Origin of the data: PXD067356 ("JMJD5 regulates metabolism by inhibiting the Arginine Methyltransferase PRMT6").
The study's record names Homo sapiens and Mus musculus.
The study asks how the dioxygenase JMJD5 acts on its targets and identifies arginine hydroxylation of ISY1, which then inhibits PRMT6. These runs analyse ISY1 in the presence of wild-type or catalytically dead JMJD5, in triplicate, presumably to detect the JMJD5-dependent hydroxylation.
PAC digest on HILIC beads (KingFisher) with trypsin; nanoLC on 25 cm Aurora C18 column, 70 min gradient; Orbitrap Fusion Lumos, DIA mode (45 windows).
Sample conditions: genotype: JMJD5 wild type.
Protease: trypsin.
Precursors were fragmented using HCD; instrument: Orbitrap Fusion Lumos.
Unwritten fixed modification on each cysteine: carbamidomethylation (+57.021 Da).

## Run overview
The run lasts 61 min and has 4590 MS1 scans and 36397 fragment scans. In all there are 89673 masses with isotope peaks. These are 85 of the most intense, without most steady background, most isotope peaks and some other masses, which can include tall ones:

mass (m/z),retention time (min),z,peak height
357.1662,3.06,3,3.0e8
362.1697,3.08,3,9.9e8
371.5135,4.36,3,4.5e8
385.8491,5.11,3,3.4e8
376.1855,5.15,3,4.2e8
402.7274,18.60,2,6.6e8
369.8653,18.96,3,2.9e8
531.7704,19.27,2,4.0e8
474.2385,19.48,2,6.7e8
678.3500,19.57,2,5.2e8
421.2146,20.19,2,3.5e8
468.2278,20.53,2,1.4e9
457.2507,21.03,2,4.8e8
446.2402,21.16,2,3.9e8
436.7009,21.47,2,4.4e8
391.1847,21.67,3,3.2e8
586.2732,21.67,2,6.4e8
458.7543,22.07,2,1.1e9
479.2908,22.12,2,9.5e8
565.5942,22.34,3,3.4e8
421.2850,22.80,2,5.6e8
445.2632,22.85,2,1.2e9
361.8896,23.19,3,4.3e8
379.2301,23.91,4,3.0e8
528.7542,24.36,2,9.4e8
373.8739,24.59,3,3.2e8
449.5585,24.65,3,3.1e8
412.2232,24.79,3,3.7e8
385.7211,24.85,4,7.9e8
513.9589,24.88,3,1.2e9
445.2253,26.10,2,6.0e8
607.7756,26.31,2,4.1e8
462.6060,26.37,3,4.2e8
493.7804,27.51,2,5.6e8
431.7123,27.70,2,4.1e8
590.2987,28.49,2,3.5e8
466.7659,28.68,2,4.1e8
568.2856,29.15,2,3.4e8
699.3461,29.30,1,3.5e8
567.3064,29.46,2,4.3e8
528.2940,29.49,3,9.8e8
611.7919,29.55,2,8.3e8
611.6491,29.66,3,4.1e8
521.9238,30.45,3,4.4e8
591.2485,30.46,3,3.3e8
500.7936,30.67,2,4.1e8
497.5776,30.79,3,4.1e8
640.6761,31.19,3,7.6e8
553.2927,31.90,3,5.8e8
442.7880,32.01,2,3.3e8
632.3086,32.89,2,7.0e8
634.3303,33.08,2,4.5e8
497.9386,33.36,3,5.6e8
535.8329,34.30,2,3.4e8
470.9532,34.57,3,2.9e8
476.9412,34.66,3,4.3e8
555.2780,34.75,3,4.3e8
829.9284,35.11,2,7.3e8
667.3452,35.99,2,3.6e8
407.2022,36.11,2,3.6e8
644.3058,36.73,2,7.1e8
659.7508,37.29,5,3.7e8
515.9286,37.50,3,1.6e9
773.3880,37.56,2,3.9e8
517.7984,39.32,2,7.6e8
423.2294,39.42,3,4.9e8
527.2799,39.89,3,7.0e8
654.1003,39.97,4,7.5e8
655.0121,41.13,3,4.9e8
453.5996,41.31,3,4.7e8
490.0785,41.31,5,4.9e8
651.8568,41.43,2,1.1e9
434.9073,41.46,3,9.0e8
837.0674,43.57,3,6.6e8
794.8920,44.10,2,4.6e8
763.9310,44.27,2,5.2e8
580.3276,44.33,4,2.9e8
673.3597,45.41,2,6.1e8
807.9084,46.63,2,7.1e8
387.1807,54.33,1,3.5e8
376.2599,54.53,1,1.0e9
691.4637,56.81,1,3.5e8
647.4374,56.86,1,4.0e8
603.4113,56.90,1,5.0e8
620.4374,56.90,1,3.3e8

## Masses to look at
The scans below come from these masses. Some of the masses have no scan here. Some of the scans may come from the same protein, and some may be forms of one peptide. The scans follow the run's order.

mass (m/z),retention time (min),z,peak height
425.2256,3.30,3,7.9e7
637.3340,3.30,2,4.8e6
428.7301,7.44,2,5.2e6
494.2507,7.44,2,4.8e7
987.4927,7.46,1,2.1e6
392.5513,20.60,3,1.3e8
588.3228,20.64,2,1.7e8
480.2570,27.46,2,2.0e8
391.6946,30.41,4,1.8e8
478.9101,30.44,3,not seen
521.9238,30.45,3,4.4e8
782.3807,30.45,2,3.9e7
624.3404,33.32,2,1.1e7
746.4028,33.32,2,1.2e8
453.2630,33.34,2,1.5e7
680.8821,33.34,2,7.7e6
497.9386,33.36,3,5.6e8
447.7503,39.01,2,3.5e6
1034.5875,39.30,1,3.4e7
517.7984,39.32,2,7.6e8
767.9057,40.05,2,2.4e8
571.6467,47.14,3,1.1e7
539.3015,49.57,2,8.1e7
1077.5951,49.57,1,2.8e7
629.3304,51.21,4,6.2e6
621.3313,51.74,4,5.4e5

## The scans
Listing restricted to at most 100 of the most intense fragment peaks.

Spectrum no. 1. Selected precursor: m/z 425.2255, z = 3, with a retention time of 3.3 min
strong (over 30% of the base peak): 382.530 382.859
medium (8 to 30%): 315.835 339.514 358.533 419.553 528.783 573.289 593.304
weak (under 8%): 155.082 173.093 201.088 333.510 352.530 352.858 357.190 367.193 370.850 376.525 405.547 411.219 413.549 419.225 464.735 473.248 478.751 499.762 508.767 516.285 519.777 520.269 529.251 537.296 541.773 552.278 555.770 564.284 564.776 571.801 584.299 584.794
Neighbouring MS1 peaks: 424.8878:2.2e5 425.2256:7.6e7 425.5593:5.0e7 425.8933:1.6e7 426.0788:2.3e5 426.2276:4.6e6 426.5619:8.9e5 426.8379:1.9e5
Potential peptides:
- AEAREREREK	very likely
Protein: Pre-mRNA-processing factor 40 homolog A (PRPF40A, O75400) (or a close relative)
Labelled peaks: 173.093: a2 | 201.088: b2 | 357.190: b6++ | 358.533: y8+++ | 419.225: prec-H2O+++ | 419.553: prec-NH3+++ | 499.762: b8++ | 528.783: y8-NH3++ | 537.296: y8++ | 555.770: b9-NH3++ | 564.284: b9++ | 593.304: y9-NH3++

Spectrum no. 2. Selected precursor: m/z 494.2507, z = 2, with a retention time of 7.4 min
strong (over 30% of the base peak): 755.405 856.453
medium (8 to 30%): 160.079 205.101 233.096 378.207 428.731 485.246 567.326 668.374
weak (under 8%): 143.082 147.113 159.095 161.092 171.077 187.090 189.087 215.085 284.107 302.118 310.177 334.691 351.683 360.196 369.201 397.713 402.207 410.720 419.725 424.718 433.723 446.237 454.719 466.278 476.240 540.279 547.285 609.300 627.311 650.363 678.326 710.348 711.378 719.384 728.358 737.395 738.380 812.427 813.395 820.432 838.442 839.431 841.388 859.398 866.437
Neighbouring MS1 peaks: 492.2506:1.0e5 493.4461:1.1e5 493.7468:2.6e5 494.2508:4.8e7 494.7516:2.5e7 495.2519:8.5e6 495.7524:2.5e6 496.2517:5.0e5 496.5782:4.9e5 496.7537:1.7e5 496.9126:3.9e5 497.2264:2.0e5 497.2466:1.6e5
Potential peptides:
- MTSTTRYK	near certain
Protein: Pre-mRNA-processing factor 40 homolog A (PRPF40A, O75400)
Labelled peaks: 147.113: y1 | 161.092: int. TS-CO | 171.077: int. TS-H2O | 189.087: int. TS | 205.101: a2 | 215.085: b2-H2O | 233.096: b2 | 302.118: b3-H2O | 310.177: y2 | 334.691: y5++ | 369.201: y6-H2O++ | 378.207: y6++ | 419.725: y7-H2O++ | 428.731: y7++ | 446.237: int. STTR | 466.278: y3 | 485.246: prec-H2O++ | 567.326: y4 | 650.363: y5-H2O | 668.374: y5 | 678.326: b6 | 737.395: y6-H2O | 738.380: y6-NH3 | 755.405: y6 | 813.395: a7 | 838.442: y7-H2O | 839.431: y7-NH3 | 841.388: b7 | 856.453: y7

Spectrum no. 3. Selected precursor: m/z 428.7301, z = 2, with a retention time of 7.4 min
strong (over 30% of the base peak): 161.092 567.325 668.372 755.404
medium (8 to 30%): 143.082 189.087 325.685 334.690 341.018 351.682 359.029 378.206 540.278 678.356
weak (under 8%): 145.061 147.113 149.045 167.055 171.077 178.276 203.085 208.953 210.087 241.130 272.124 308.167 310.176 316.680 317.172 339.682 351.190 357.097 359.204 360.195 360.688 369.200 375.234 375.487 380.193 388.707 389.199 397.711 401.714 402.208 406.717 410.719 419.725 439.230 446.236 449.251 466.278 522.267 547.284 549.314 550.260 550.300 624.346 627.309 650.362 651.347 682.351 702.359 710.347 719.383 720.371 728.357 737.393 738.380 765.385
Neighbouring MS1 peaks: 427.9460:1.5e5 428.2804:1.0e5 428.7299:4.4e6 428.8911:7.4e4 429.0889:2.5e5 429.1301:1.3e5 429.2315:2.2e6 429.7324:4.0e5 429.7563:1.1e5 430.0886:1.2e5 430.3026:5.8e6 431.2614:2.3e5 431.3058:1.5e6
Against scan 2, the neutral mass is about 131.04 Da lighter. The two peak together, so the shorter may have broken off the longer in the ion source. Shared peaks include that scan's y1, y2, y3, y4, y5, y5++, y6 and y6++. Moved by the same mass: scan 2's b6 to 547.284 (b5 here), b7 to 710.347 (b6 here).
Potential peptides:
- TSTTRYK	near certain
Protein: Pre-mRNA-processing factor 40 homolog A (PRPF40A, O75400)
Labelled peaks: 147.113: y1 | 161.092: a2 | 171.077: b2-H2O | 189.087: b2 | 272.124: b3-H2O | 310.176: y2 | 325.685: y5-H2O++ | 334.690: y5++ | 359.204: int. TTR | 369.200: y6-H2O++ | 378.206: y6++ | 419.725: prec-H2O++ | 446.236: int. STTR | 449.251: y3-NH3 | 466.278: y3 | 522.267: int. TTRY | 547.284: b5 | 549.314: y4-H2O | 550.300: y4-NH3 | 567.325: y4 | 650.362: y5-H2O | 651.347: y5-NH3 | 668.372: y5 | 682.351: a6 | 710.347: b6 | 737.393: y6-H2O | 738.380: y6-NH3 | 755.404: y6

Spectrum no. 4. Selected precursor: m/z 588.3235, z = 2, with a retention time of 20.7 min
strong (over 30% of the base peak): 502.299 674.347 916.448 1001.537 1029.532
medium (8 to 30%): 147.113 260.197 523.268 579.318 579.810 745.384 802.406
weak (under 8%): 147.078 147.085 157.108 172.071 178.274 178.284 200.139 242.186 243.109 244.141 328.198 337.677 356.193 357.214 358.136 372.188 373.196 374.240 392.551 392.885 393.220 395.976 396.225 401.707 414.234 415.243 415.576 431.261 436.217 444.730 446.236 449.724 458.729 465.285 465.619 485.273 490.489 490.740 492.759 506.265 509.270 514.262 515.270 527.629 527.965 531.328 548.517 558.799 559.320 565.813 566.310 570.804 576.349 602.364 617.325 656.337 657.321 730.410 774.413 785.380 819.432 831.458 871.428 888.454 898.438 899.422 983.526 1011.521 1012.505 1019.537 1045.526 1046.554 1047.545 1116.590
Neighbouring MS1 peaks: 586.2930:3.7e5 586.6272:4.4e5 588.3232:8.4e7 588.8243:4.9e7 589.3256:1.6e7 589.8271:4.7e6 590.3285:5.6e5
Potential peptides:
- RSTTLDAGNIK	near certain
Protein: Pre-mRNA-processing factor 40 homolog A (PRPF40A, O75400)
Labelled peaks: 147.113: y1 | 172.071: int. GN | 242.186: y2-H2O | 243.109: int. AGN | 244.141: b2 | 260.197: y2 | 337.677: b6++ | 356.193: int. AGNI | 357.214: y3-NH3 | 358.136: int. DAGN | 373.196: b7++ | 374.240: y3 | 401.707: b8++ | 414.234: y4-NH3 | 431.261: y4 | 446.236: b4 | 449.724: b9-H2O++ | 458.729: b9++ | 485.273: y5-NH3 | 502.299: y5 | 506.265: b10-H2O++ | 515.270: b10++ | 531.328: a5 | 559.320: b5 | 579.318: prec-H2O++ | 579.810: prec-NH3++ | 617.325: y6 | 656.337: b6-H2O | 657.321: b6-NH3 | 674.347: b6 | 730.410: y7 | 745.384: b7 | 774.413: a8 | 785.380: b8-NH3 | 802.406: b8 | 831.458: y8 | 888.454: a9 | 898.438: b9-H2O | 899.422: b9-NH3 | 916.448: b9 | 1001.537: a10 | 1011.521: b10-H2O | 1012.505: b10-NH3 | 1019.537: y10 | 1029.532: b10

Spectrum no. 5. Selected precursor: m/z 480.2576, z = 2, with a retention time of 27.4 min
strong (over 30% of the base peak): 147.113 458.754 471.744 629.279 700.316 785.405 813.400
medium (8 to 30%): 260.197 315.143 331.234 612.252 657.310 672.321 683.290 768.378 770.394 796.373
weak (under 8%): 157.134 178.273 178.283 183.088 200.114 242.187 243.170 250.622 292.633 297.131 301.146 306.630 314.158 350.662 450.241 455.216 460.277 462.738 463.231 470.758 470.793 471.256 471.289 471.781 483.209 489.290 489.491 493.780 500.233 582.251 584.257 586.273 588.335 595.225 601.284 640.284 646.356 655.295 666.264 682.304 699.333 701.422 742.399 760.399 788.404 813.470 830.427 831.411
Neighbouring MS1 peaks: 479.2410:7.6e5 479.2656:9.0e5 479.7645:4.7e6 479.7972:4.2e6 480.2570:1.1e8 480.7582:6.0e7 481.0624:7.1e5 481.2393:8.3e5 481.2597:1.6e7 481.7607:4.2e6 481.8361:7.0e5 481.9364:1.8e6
Potential peptides:
- (+43.01)-RNWEALK	very likely
Protein: Pre-mRNA-processing factor 40 homolog A (PRPF40A, O75400)
Labelled peaks: 147.113: y1 | 200.114: b1 | 242.187: y2-H2O | 243.170: y2-NH3 | 260.197: y2 | 297.131: b2-NH3 | 306.630: b4-NH3++ | 314.158: b2 | 315.143: b4++ | 331.234: y3 | 350.662: b5++ | 460.277: y4 | 471.256: prec-H2O++ | 471.744: prec-NH3++ | 483.209: b3-NH3 | 500.233: b3 | 601.284: a4 | 612.252: b4-NH3 | 629.279: b4 | 646.356: y5 | 672.321: a5 | 682.304: b5-H2O | 683.290: b5-NH3 | 700.316: b5 | 760.399: y6 | 785.405: a6 | 796.373: b6-NH3 | 813.400: b6

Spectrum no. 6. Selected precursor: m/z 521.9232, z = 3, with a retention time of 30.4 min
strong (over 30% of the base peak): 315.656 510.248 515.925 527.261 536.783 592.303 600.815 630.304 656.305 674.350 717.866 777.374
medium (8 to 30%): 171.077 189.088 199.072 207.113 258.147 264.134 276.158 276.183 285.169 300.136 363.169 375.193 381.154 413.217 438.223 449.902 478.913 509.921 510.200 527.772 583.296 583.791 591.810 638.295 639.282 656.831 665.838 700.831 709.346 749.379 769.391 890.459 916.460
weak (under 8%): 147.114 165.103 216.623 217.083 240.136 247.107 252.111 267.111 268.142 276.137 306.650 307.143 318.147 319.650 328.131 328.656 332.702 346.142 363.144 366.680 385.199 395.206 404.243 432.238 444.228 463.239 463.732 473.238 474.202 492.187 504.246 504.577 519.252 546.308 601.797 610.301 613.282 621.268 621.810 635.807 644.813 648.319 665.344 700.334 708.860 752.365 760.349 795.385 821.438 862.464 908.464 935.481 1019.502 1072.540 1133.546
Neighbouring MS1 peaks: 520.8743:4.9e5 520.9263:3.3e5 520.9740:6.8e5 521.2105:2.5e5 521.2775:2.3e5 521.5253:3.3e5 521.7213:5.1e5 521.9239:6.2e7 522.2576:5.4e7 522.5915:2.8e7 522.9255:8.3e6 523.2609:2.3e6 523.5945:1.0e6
Potential peptides:
- ESFQRFLENHEK	near certain
Protein: Pre-mRNA-processing factor 40 homolog A (PRPF40A, O75400)
Labelled peaks: 147.114: y1 | 189.088: a2 | 199.072: b2-H2O | 207.113: y3++ | 217.083: b2 | 252.111: int. NH | 258.147: y2-H2O | 264.134: y4++ | 267.111: int. HE | 276.137: int. FQ | 276.158: y2 | 285.169: int. QR | 315.656: b5-H2O++ | 319.650: y5-H2O++ | 328.656: y5++ | 346.142: b3-H2O | 363.144: int. ENH-H2O | 363.169: int. SFQ | 381.154: int. ENH | 385.199: y6++ | 395.206: y3-H2O | 413.217: y3 | 432.238: int. FQR | 449.902: y10+++ | 474.202: b4-H2O | 478.913: y11+++ | 504.246: int. FLEN | 510.200: int. ENHE | 515.925: prec-H2O+++ | 527.261: y4 | 536.783: y8++ | 546.308: int. RFLE | 591.810: y9-H2O++ | 592.303: y9-NH3++ | 600.815: y9++ | 630.304: b5-H2O | 635.807: b10-H2O++ | 638.295: y5-H2O | 639.282: y5-NH3 | 644.813: b10++ | 648.319: b5 | 656.305: y5 | 665.344: y10-H2O++ | 665.838: y10-NH3++ | 674.350: y10++ | 700.334: b11-H2O++ | 700.831: b11-H2O++ 13C | 708.860: y11-H2O++ | 709.346: y11-NH3++ | 717.866: y11++ | 752.365: y6-NH3 | 769.391: y6 | 777.374: b6-H2O | 795.385: b6 | 890.459: b7-H2O | 908.464: b7 | 916.460: y7 | 1019.502: b8-H2O | 1133.546: b9-H2O

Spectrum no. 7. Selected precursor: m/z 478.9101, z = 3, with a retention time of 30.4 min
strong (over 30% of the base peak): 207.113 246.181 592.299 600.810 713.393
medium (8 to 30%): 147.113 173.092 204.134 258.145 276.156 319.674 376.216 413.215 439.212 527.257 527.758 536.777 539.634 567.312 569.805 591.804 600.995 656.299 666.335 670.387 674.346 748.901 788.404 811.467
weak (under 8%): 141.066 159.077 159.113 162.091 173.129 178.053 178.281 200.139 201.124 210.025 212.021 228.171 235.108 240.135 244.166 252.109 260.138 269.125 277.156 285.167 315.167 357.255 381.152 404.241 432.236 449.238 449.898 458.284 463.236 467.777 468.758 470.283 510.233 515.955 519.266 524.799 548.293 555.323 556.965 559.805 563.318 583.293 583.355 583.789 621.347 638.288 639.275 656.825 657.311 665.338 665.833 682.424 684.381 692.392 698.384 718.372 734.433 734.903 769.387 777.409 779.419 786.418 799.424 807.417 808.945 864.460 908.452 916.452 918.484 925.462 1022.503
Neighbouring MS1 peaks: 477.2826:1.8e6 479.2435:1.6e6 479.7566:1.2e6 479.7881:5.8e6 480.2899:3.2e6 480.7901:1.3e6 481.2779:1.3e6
Against scan 6, the neutral mass is about 129.04 Da lighter. Shared peaks include that scan's y4, y5, y6, y7, y8++, y9++, y10++ and y10+++. Moved by the same mass: scan 6's b6 to 666.335 (b5 here), b7 to 779.419 (b6 here).
Potential peptides:
- SFQRFLENHEK	near certain
Protein: Pre-mRNA-processing factor 40 homolog A (PRPF40A, O75400)
Labelled peaks: 147.113: y1 | 207.113: y3++ | 235.108: b2 | 252.109: int. NH | 258.145: y2-H2O | 260.138: b4++ | 276.156: y2 | 285.167: int. QR | 381.152: int. ENH | 413.215: y3 | 432.236: int. FQR | 449.898: y10+++ | 510.233: y4-NH3 | 519.266: b4 | 527.257: y4 | 536.777: y8++ | 591.804: y9-H2O++ | 592.299: y9-NH3++ | 600.810: y9++ | 638.288: y5-H2O | 639.275: y5-NH3 | 656.299: y5 | 665.338: y10-H2O++ | 665.833: y10-NH3++ | 666.335: b5 | 674.346: y10++ | 769.387: y6 | 779.419: b6 | 916.452: y7 | 1022.503: b8

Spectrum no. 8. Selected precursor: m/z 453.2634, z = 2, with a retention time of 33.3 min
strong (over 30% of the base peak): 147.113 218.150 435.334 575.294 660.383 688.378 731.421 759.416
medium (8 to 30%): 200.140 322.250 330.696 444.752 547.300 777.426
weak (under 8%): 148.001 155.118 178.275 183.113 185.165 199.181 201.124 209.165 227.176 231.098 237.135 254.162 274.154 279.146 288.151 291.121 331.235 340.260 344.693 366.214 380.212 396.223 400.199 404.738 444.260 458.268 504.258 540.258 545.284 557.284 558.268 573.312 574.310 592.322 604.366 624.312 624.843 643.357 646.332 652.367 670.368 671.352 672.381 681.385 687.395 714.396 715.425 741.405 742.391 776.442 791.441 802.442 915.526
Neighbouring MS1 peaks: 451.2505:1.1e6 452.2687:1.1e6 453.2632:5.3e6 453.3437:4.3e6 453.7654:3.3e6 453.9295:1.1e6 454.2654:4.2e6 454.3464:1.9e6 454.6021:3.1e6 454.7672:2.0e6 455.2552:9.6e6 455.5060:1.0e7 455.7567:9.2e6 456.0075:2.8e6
Potential peptides:
- PRYSALAK	near certain
Protein: Pre-mRNA-processing factor 40 homolog A (PRPF40A, O75400)
Labelled peaks: 147.113: y1 | 200.140: y2-H2O | 201.124: y2-NH3 | 218.150: y2 | 237.135: b2-NH3 | 254.162: b2 | 279.146: b5-H2O++ | 288.151: b5++ | 331.235: y3 | 344.693: b6++ | 380.212: b7++ | 396.223: y7-NH3++ | 400.199: b3-NH3 | 404.738: y7++ | 444.260: prec-H2O++ | 444.752: prec-NH3++ | 504.258: b4 | 547.300: a5 | 557.284: b5-H2O | 558.268: b5-NH3 | 575.294: b5 | 652.367: y6 | 660.383: a6 | 670.368: b6-H2O | 671.352: b6-NH3 | 688.378: b6 | 731.421: a7 | 741.405: b7-H2O | 742.391: b7-NH3 | 759.416: b7 | 791.441: y7-NH3

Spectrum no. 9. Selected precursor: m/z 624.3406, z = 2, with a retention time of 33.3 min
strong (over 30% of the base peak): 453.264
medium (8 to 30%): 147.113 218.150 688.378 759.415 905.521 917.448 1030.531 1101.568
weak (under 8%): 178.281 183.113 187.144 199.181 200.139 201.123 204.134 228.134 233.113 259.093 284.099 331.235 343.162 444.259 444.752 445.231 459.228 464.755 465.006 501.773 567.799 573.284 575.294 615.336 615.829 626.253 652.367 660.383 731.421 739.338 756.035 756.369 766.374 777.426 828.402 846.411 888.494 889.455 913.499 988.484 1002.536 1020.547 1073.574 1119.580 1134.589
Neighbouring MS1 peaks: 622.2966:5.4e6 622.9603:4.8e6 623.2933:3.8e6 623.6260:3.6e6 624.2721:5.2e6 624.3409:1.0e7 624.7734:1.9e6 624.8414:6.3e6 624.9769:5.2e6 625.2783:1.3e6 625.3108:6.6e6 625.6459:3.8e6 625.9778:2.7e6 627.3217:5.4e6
Compared with scan 8, the neutral mass is about 342.15 Da heavier. The two peak together, so the shorter may have broken off the longer in the ion source. Shared peaks include that scan's y1, y2, y3 and y6. Moved by the same mass, divided by the ion's charge: scan 8's b4 to 846.411 (b7 here), b5 to 917.448 (b8 here), b5++ to 459.228 (b8++ here), b6 to 1030.531 (b9 here), b7 to 1101.568 (b10 here).
Potential peptides:
- INDPRYSALAK	near certain
Protein: Pre-mRNA-processing factor 40 homolog A (PRPF40A, O75400)
Labelled peaks: 147.113: y1 | 200.139: a2 | 201.123: y2-NH3 | 218.150: y2 | 228.134: b2 | 331.235: y3 | 343.162: b3 | 444.259: y8-H2O++ | 444.752: y8-NH3++ | 453.264: y8++ | 459.228: b8++ | 501.773: y9-H2O++ | 567.799: y10++ | 575.294: int. PRYSA | 615.336: prec-H2O++ | 615.829: prec-NH3++ | 652.367: y6 | 688.378: int. PRYSAL | 828.402: b7-H2O | 846.411: b7 | 888.494: y8-NH3 | 889.455: a8 | 905.521: y8 | 917.448: b8 | 1002.536: y9-H2O | 1020.547: y9 | 1030.531: b9 | 1073.574: a10 | 1101.568: b10 | 1134.589: y10

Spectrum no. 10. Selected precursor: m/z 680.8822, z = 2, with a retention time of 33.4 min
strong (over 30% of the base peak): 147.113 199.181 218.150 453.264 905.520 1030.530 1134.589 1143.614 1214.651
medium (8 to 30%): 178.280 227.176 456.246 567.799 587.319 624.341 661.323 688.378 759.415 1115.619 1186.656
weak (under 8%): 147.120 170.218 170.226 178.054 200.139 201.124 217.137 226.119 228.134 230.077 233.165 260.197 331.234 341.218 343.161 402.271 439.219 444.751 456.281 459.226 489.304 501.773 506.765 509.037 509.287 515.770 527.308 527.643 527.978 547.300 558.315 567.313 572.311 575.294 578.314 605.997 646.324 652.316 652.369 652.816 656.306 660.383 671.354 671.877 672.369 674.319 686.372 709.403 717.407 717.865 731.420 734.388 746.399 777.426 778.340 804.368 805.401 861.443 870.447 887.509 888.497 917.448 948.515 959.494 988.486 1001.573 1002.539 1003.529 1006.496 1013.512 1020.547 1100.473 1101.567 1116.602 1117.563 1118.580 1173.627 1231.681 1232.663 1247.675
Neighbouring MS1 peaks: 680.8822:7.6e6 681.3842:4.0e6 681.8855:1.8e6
Relative to scan 9, this peptide measures about 113.08 Da heavier. The two peak together, so the shorter may have broken off the longer in the ion source. Recurring here: scan 9's y2, y3, y6, y8, y8++, y9, y10 and y10++. Shifted by that mass, divided by the ion's charge: that scan's b2 to 341.218 (b3 here), b3 to 456.246 (b4 here), b7 to 959.494 (b8 here), b8 to 1030.530 (b9 here), b8++ to 515.770 (b9++ here).
Potential peptides:
- IINDPRYSALAK	near certain
Protein: Pre-mRNA-processing factor 40 homolog A (PRPF40A, O75400)
Labelled peaks: 147.113: y1 | 199.181: a2 | 200.139: y2-H2O | 201.124: y2-NH3 | 218.150: y2 | 227.176: b2 | 228.134: int. IN | 230.077: int. ND | 331.234: y3 | 341.218: b3 | 343.161: int. IND | 402.271: y4 | 439.219: b4-NH3 | 444.751: y8-NH3++ | 453.264: y8++ | 456.246: b4 | 489.304: y5 | 501.773: y9-H2O++ | 506.765: b9-H2O++ | 515.770: b9++ | 567.799: y10++ | 572.311: b10++ | 575.294: int. PRYSA | 624.341: y11++ | 652.369: y6 | 671.877: prec-H2O++ | 672.369: prec-NH3++ | 688.378: int. PRYSAL | 709.403: b6 | 887.509: y8-H2O | 888.497: y8-NH3 | 905.520: y8 | 959.494: b8 | 1002.539: y9-H2O | 1003.529: y9-NH3 | 1013.512: b9-NH3 | 1020.547: y9 | 1030.530: b9 | 1115.619: a10 | 1117.563: y10-NH3 | 1134.589: y10 | 1143.614: b10 | 1186.656: a11 | 1214.651: b11 | 1247.675: y11

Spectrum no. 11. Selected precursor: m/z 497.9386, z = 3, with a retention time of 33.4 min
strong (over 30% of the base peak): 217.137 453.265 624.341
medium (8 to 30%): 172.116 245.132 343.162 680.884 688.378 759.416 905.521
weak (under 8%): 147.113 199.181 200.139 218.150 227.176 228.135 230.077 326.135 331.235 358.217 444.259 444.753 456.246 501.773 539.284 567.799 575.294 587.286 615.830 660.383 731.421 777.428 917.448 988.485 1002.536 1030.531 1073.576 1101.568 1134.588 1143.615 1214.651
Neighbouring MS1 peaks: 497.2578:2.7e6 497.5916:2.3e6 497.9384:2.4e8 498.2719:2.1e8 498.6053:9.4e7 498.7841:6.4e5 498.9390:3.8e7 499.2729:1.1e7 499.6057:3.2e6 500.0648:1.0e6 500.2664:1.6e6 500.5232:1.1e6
Against scan 10, the neutral mass is about 131.04 Da heavier. The two peak together, so the shorter may have broken off the longer in the ion source. The peaks in common include that scan's y1, y2, y3, y8, y8++, y10, y10++ and y11++. Shifted by that mass: that scan's b2 to 358.217 (b3 here), b4 to 587.286 (b5 here).
Potential peptides:
- MIINDPRYSALAK	near certain
Protein: Pre-mRNA-processing factor 40 homolog A (PRPF40A, O75400)
Labelled peaks: 147.113: y1 | 199.181: int. II-CO | 200.139: y2-H2O | 217.137: a2 | 218.150: y2 | 227.176: int. II | 228.135: int. IN | 230.077: int. ND | 245.132: b2 | 331.235: y3 | 343.162: int. IND | 358.217: b3 | 444.259: y8-H2O++ | 444.753: y8-NH3++ | 453.265: y8++ | 456.246: int. IIND | 501.773: y9-H2O++ | 567.799: y10++ | 575.294: int. PRYSA | 587.286: b5 | 615.830: y11-NH3++ | 624.341: y11++ | 680.884: y12++ | 688.378: int. PRYSAL | 905.521: y8 | 1002.536: y9-H2O | 1134.588: y10

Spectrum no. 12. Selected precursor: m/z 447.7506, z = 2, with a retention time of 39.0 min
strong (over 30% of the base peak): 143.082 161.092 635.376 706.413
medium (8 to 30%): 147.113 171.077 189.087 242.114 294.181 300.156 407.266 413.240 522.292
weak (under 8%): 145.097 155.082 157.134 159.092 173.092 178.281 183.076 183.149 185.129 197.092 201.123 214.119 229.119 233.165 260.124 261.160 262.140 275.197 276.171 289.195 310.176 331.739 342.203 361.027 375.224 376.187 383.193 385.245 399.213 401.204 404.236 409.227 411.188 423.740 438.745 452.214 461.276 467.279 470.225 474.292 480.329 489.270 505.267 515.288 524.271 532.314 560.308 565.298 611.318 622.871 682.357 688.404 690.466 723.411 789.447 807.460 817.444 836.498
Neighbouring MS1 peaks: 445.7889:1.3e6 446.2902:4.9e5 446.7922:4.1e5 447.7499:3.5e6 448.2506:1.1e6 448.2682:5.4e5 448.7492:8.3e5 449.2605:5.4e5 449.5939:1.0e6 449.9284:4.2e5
Potential peptides:
- STALDLFK	near certain
Protein: Pre-mRNA-processing factor 40 homolog A (PRPF40A, O75400)
Labelled peaks: 145.097: int. TA-CO | 147.113: y1 | 155.082: int. TA-H2O | 157.134: int. AL-CO | 161.092: a2 | 171.077: b2-H2O | 173.092: int. TA | 185.129: int. AL | 189.087: b2 | 201.123: int. LD-CO | 229.119: int. LD | 233.165: int. LF-CO | 242.114: b3-H2O | 260.124: b3 | 261.160: int. LF | 276.171: y2-H2O | 294.181: y2 | 300.156: int. ALD | 342.203: int. LDL | 376.187: int. DLF | 401.204: int. TALD | 404.236: y7++ | 407.266: y3 | 413.240: int. ALDL | 438.745: prec-H2O++ | 470.225: b5-H2O | 489.270: int. LDLF | 505.267: y4-NH3 | 522.292: y4 | 635.376: y5 | 688.404: y6-H2O | 706.413: y6 | 789.447: y7-H2O | 807.460: y7

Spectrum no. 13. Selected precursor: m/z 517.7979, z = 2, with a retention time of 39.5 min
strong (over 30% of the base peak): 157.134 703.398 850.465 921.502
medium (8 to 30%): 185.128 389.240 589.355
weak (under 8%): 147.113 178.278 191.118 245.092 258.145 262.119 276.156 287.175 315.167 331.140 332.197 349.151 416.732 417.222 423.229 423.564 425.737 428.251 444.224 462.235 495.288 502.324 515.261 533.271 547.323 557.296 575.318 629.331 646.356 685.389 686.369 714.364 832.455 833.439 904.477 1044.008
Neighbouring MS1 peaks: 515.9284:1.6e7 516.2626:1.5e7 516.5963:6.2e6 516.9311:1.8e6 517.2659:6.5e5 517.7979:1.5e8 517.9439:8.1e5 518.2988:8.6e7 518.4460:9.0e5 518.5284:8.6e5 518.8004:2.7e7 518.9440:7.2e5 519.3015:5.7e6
Potential peptides:
- LAFNSLLEK	near certain
Protein: Pre-mRNA-processing factor 40 homolog A (PRPF40A, O75400)
Labelled peaks: 147.113: y1 | 157.134: a2 | 185.128: b2 | 258.145: y2-H2O | 262.119: int. FN | 276.156: y2 | 315.167: int. NSL | 331.140: int. FNS-H2O | 332.197: b3 | 349.151: int. FNS | 389.240: y3 | 416.732: y7-H2O++ | 417.222: y7-NH3++ | 425.737: y7++ | 428.251: int. NSLL | 462.235: int. FNSL | 502.324: y4 | 515.261: b5-H2O | 533.271: b5 | 589.355: y5 | 629.331: b6-NH3 | 646.356: b6 | 685.389: y6-H2O | 686.369: y6-NH3 | 703.398: y6 | 832.455: y7-H2O | 833.439: y7-NH3 | 850.465: y7 | 904.477: y8-NH3 | 921.502: y8

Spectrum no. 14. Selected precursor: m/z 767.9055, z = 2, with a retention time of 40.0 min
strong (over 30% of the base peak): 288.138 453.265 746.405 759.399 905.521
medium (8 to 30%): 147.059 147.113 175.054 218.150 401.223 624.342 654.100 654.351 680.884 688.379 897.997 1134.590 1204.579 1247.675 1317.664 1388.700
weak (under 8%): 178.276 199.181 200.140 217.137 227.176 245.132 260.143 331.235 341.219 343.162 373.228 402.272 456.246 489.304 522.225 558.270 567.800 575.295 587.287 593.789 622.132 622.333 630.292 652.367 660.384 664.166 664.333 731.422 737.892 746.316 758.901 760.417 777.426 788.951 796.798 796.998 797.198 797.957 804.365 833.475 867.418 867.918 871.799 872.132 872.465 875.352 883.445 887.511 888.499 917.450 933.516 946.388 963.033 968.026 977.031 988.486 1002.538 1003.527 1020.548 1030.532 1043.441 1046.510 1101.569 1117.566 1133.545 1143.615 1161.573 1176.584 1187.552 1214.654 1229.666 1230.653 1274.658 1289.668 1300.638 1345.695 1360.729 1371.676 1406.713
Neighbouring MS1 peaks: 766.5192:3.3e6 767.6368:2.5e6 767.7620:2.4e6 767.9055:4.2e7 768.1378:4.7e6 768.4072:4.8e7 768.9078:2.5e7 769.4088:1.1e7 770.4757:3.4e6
Compared with scan 11, this peptide measures about 43.00 Da heavier. Shared peaks include that scan's y2, y3, y8, y8++, y10, y10++, y11++ and y12++. Shifted by that mass: that scan's b2 to 288.138, b3 to 401.223, b5 to 630.292.
Potential peptides:
- (+43.01)-MIINDPRYSALAK	very likely
Protein: Pre-mRNA-processing factor 40 homolog A (PRPF40A, O75400)
Labelled peaks: 147.059: a1 | 147.113: y1 | 175.054: b1 | 199.181: int. II-CO | 200.140: y2-H2O | 218.150: y2 | 227.176: int. II | 260.143: a2 | 288.138: b2 | 331.235: y3 | 341.219: int. IIN | 343.162: int. IND | 373.228: a3 | 401.223: b3 | 402.272: y4 | 453.265: y8++ | 456.246: int. IIND | 489.304: y5 | 558.270: b9-H2O++ | 567.800: y10++ | 575.295: int. PRYSA | 593.789: b10-H2O++ | 624.342: y11++ | 630.292: b5 | 652.367: y6 | 680.884: y12++ | 688.379: int. PRYSAL | 758.901: prec-H2O++ | 759.399: prec-NH3++ | 883.445: b7 | 887.511: y8-H2O | 888.499: y8-NH3 | 905.521: y8 | 1002.538: y9-H2O | 1003.527: y9-NH3 | 1020.548: y9 | 1046.510: b8 | 1117.566: y10-NH3 | 1133.545: b9 | 1134.590: y10 | 1176.584: a10 | 1187.552: b10-NH3 | 1204.579: b10 | 1229.666: y11-H2O | 1230.653: y11-NH3 | 1247.675: y11 | 1289.668: a11 | 1300.638: b11-NH3 | 1317.664: b11 | 1371.676: b12-NH3 | 1388.700: b12

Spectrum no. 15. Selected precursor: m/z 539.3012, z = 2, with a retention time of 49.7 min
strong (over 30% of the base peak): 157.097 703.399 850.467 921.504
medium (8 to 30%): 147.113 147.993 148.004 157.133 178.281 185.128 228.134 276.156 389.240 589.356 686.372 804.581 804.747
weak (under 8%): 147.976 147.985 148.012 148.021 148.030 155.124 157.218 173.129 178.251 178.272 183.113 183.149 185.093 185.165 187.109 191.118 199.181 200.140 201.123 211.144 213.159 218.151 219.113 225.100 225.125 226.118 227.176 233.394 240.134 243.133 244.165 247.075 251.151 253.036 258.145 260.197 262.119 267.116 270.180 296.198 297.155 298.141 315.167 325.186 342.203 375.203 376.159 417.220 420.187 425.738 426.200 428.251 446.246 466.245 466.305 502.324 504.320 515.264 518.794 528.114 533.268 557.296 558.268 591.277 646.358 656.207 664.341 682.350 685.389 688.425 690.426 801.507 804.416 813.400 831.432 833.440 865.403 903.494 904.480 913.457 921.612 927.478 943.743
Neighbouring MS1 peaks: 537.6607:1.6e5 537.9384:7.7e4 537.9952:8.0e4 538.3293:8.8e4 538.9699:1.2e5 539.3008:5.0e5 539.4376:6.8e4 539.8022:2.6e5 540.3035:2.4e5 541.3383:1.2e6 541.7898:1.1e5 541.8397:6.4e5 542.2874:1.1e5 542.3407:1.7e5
Relative to scan 13, the neutral mass is about 43.01 Da heavier. Recurring here: scan 13's y2, y3, y4, y5, y6, y7, y7++ and y8. Shifted by that mass: scan 13's b2 to 228.134, b3 to 375.203.
Potential peptides:
- (+43.01)-LAFNSLLEK	very likely
Protein: Pre-mRNA-processing factor 40 homolog A (PRPF40A, O75400)
Labelled peaks: 147.113: y1 | 157.097: b1 | 173.129: int. SL-CO | 183.113: int. SL-H2O | 191.118: int. AF-CO | 199.181: int. LL-CO | 200.140: a2 | 201.123: int. SL | 219.113: int. AF | 225.125: int. LE-H2O | 227.176: int. LL | 228.134: b2 | 243.133: int. LE | 258.145: y2-H2O | 262.119: int. FN | 276.156: y2 | 297.155: int. NSL-H2O | 315.167: int. NSL | 375.203: b3 | 389.240: y3 | 417.220: y7-NH3++ | 420.187: int. AFNS | 425.738: y7++ | 428.251: int. NSLL | 502.324: y4 | 558.268: b5-H2O | 589.356: y5 | 685.389: y6-H2O | 686.372: y6-NH3 | 703.399: y6 | 833.440: y7-NH3 | 850.467: y7 | 903.494: y8-H2O | 904.480: y8-NH3 | 921.504: y8

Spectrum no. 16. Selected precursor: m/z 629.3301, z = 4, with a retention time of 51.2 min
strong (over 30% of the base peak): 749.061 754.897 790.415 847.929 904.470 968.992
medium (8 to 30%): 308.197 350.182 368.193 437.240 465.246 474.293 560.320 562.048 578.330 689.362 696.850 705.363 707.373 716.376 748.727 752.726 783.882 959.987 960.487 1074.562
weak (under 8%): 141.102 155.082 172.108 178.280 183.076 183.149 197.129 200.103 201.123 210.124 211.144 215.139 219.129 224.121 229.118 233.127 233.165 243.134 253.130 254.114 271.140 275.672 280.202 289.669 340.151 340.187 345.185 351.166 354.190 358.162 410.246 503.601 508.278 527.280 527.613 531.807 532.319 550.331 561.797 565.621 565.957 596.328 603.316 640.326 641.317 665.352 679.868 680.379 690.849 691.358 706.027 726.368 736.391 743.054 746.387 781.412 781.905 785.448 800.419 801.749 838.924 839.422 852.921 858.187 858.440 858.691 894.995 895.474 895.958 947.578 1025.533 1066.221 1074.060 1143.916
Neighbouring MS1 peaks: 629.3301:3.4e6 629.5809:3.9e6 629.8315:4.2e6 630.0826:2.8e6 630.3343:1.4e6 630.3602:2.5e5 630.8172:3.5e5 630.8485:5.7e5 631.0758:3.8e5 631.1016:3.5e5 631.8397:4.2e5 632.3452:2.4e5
Potential peptides:
- QAAPPIELDAVW(+31.99)EDIRERFVK	very likely
Protein: Pre-mRNA-processing factor 40 homolog A (PRPF40A, O75400)
Labelled peaks: 172.108: a2 | 183.076: b2-NH3 | 183.149: int. PI-CO | 197.129: y3++ | 200.103: b2 | 201.123: int. LD-CO | 211.144: int. PI | 215.139: int. IE-CO | 229.118: int. LD | 243.134: int. IE | 253.130: b3-H2O | 254.114: b3-NH3 | 271.140: b3 | 308.197: int. PPI | 340.151: int. ELD-H2O | 340.187: int. PIE | 350.182: b4-H2O | 351.166: b4-NH3 | 358.162: int. ELD | 368.193: b4 | 437.240: int. PPIE | 465.246: b5 | 474.293: y7++ | 503.601: y11+++ | 527.280: y12+++ | 527.613: y12+++ 13C | 531.807: y8++ | 532.319: y4-NH3 | 550.331: a6 | 560.320: b6-H2O | 561.797: y18++++ | 562.048: y18++++ 13C | 565.621: y13+++ | 565.957: y13+++ 13C | 578.330: b6 | 596.328: y9++ | 603.316: y14+++ | 665.352: int. PPIELD | 689.362: b7-H2O | 696.850: y10-NH3++ | 705.363: y10++ | 707.373: b7 | 716.376: y17+++ | 746.387: y11-NH3++ | 748.727: y18+++ | 749.061: y18+++ 13C | 754.897: y11++ | 781.412: y12-H2O++ | 781.905: y12-NH3++ | 790.415: y12++ | 838.924: y13-H2O++ | 839.422: y13-NH3++ | 847.929: y13++ | 895.474: y14-H2O++ | 895.958: y14-NH3++ | 904.470: y14++ | 947.578: y7 | 959.987: y15-H2O++ | 960.487: y15-NH3++ | 968.992: y15++ | 1025.533: y16++ | 1074.060: y17++ | 1074.562: y17++ 13C

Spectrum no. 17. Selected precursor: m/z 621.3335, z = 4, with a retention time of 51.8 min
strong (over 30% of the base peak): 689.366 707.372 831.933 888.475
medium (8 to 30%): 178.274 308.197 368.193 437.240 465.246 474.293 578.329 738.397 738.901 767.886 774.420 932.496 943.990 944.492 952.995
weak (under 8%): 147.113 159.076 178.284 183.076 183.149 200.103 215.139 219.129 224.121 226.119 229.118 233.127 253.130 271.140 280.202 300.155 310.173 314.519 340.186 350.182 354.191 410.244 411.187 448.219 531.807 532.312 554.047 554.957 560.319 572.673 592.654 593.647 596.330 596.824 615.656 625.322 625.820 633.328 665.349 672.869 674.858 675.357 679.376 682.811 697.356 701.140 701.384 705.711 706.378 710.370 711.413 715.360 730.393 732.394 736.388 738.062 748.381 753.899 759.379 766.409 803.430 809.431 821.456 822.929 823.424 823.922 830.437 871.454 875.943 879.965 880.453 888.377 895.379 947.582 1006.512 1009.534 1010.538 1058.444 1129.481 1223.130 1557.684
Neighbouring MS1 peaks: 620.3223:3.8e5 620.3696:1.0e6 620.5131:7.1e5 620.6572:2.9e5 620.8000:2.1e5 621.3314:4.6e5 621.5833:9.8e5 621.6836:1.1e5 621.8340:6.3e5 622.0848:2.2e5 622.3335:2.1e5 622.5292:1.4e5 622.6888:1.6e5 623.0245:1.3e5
Relative to scan 16, this peptide measures about 31.99 Da lighter. Shared peaks include that scan's b4, b5, b6, b7, y7, y7++, y8++ and y9++. Shifted by that mass, divided by the ion's charge: that scan's y10++ to 689.366, y11++ to 738.901, y12++ to 774.420, y13++ to 831.933, y13+++ to 554.957.
Potential peptides:
- QAAPPIELDAVWEDIRERFVK	near certain
Protein: Pre-mRNA-processing factor 40 homolog A (PRPF40A, O75400)
Labelled peaks: 147.113: y1 | 183.076: b2-NH3 | 200.103: b2 | 229.118: int. LD | 253.130: b3-H2O | 271.140: b3 | 300.155: int. LDA | 308.197: int. PPI | 340.186: int. PIE | 350.182: b4-H2O | 368.193: b4 | 437.240: int. PPIE | 448.219: b5-NH3 | 465.246: b5 | 474.293: y7++ | 531.807: y8++ | 554.957: y13+++ | 560.319: b6-H2O | 578.329: b6 | 592.654: y14+++ | 596.330: y9++ | 665.349: int. PPIELD | 679.376: a7 | 689.366: y10++ | 697.356: b18+++ | 705.711: y17+++ | 707.372: b7 | 730.393: y11-NH3++ | 738.062: y18+++ | 738.901: y11++ | 774.420: y12++ | 803.430: b8-NH3 | 822.929: y13-H2O++ | 823.424: y13-NH3++ | 823.922: y13-NH3++ 13C | 831.933: y13++ | 879.965: y14-NH3++ | 888.475: y14++ | 943.990: y15-H2O++ | 944.492: y15-NH3++ | 947.582: y7 | 952.995: y15++ | 1006.512: b10 | 1009.534: y16++

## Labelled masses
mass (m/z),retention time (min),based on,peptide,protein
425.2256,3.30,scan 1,AEAREREREK,PRPF40A (or a close relative)
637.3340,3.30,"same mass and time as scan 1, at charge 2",AEAREREREK,PRPF40A (or a close relative)
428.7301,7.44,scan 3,TSTTRYK,PRPF40A
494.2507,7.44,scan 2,MTSTTRYK,PRPF40A
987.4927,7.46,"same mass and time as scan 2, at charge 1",MTSTTRYK,PRPF40A
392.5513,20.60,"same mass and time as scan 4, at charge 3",RSTTLDAGNIK,PRPF40A
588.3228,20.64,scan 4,RSTTLDAGNIK,PRPF40A
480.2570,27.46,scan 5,(+43.01)-RNWEALK,PRPF40A
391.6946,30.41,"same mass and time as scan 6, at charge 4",ESFQRFLENHEK,PRPF40A
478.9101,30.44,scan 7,SFQRFLENHEK,PRPF40A
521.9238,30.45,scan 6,ESFQRFLENHEK,PRPF40A
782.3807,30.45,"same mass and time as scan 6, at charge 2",ESFQRFLENHEK,PRPF40A
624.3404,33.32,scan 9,INDPRYSALAK,PRPF40A
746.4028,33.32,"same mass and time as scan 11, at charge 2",MIINDPRYSALAK,PRPF40A
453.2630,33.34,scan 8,PRYSALAK,PRPF40A
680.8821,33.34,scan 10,IINDPRYSALAK,PRPF40A
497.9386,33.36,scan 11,MIINDPRYSALAK,PRPF40A
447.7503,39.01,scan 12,STALDLFK,PRPF40A
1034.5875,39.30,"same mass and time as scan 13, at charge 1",LAFNSLLEK,PRPF40A
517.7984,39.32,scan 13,LAFNSLLEK,PRPF40A
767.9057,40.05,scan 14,(+43.01)-MIINDPRYSALAK,PRPF40A
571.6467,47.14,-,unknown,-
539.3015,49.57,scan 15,(+43.01)-LAFNSLLEK,PRPF40A
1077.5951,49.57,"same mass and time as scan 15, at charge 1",(+43.01)-LAFNSLLEK,PRPF40A
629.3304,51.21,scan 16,QAAPPIELDAVW(+31.99)EDIRERFVK,PRPF40A
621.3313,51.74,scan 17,QAAPPIELDAVWEDIRERFVK,PRPF40A

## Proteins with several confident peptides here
- Scans 1, 2, 3, 4, 5, 6, 7, 8, 9, 10, 11, 12, 13, 14, 15, 16 and 17: 14 peptides of Pre-mRNA-processing factor 40 homolog A (PRPF40A, O75400). These scans cover residues 421-433, 465-484, 529-535, 655-662, 708-737 and 756-776 of its 957 residues. 1 of the peptides could also come from a close relative.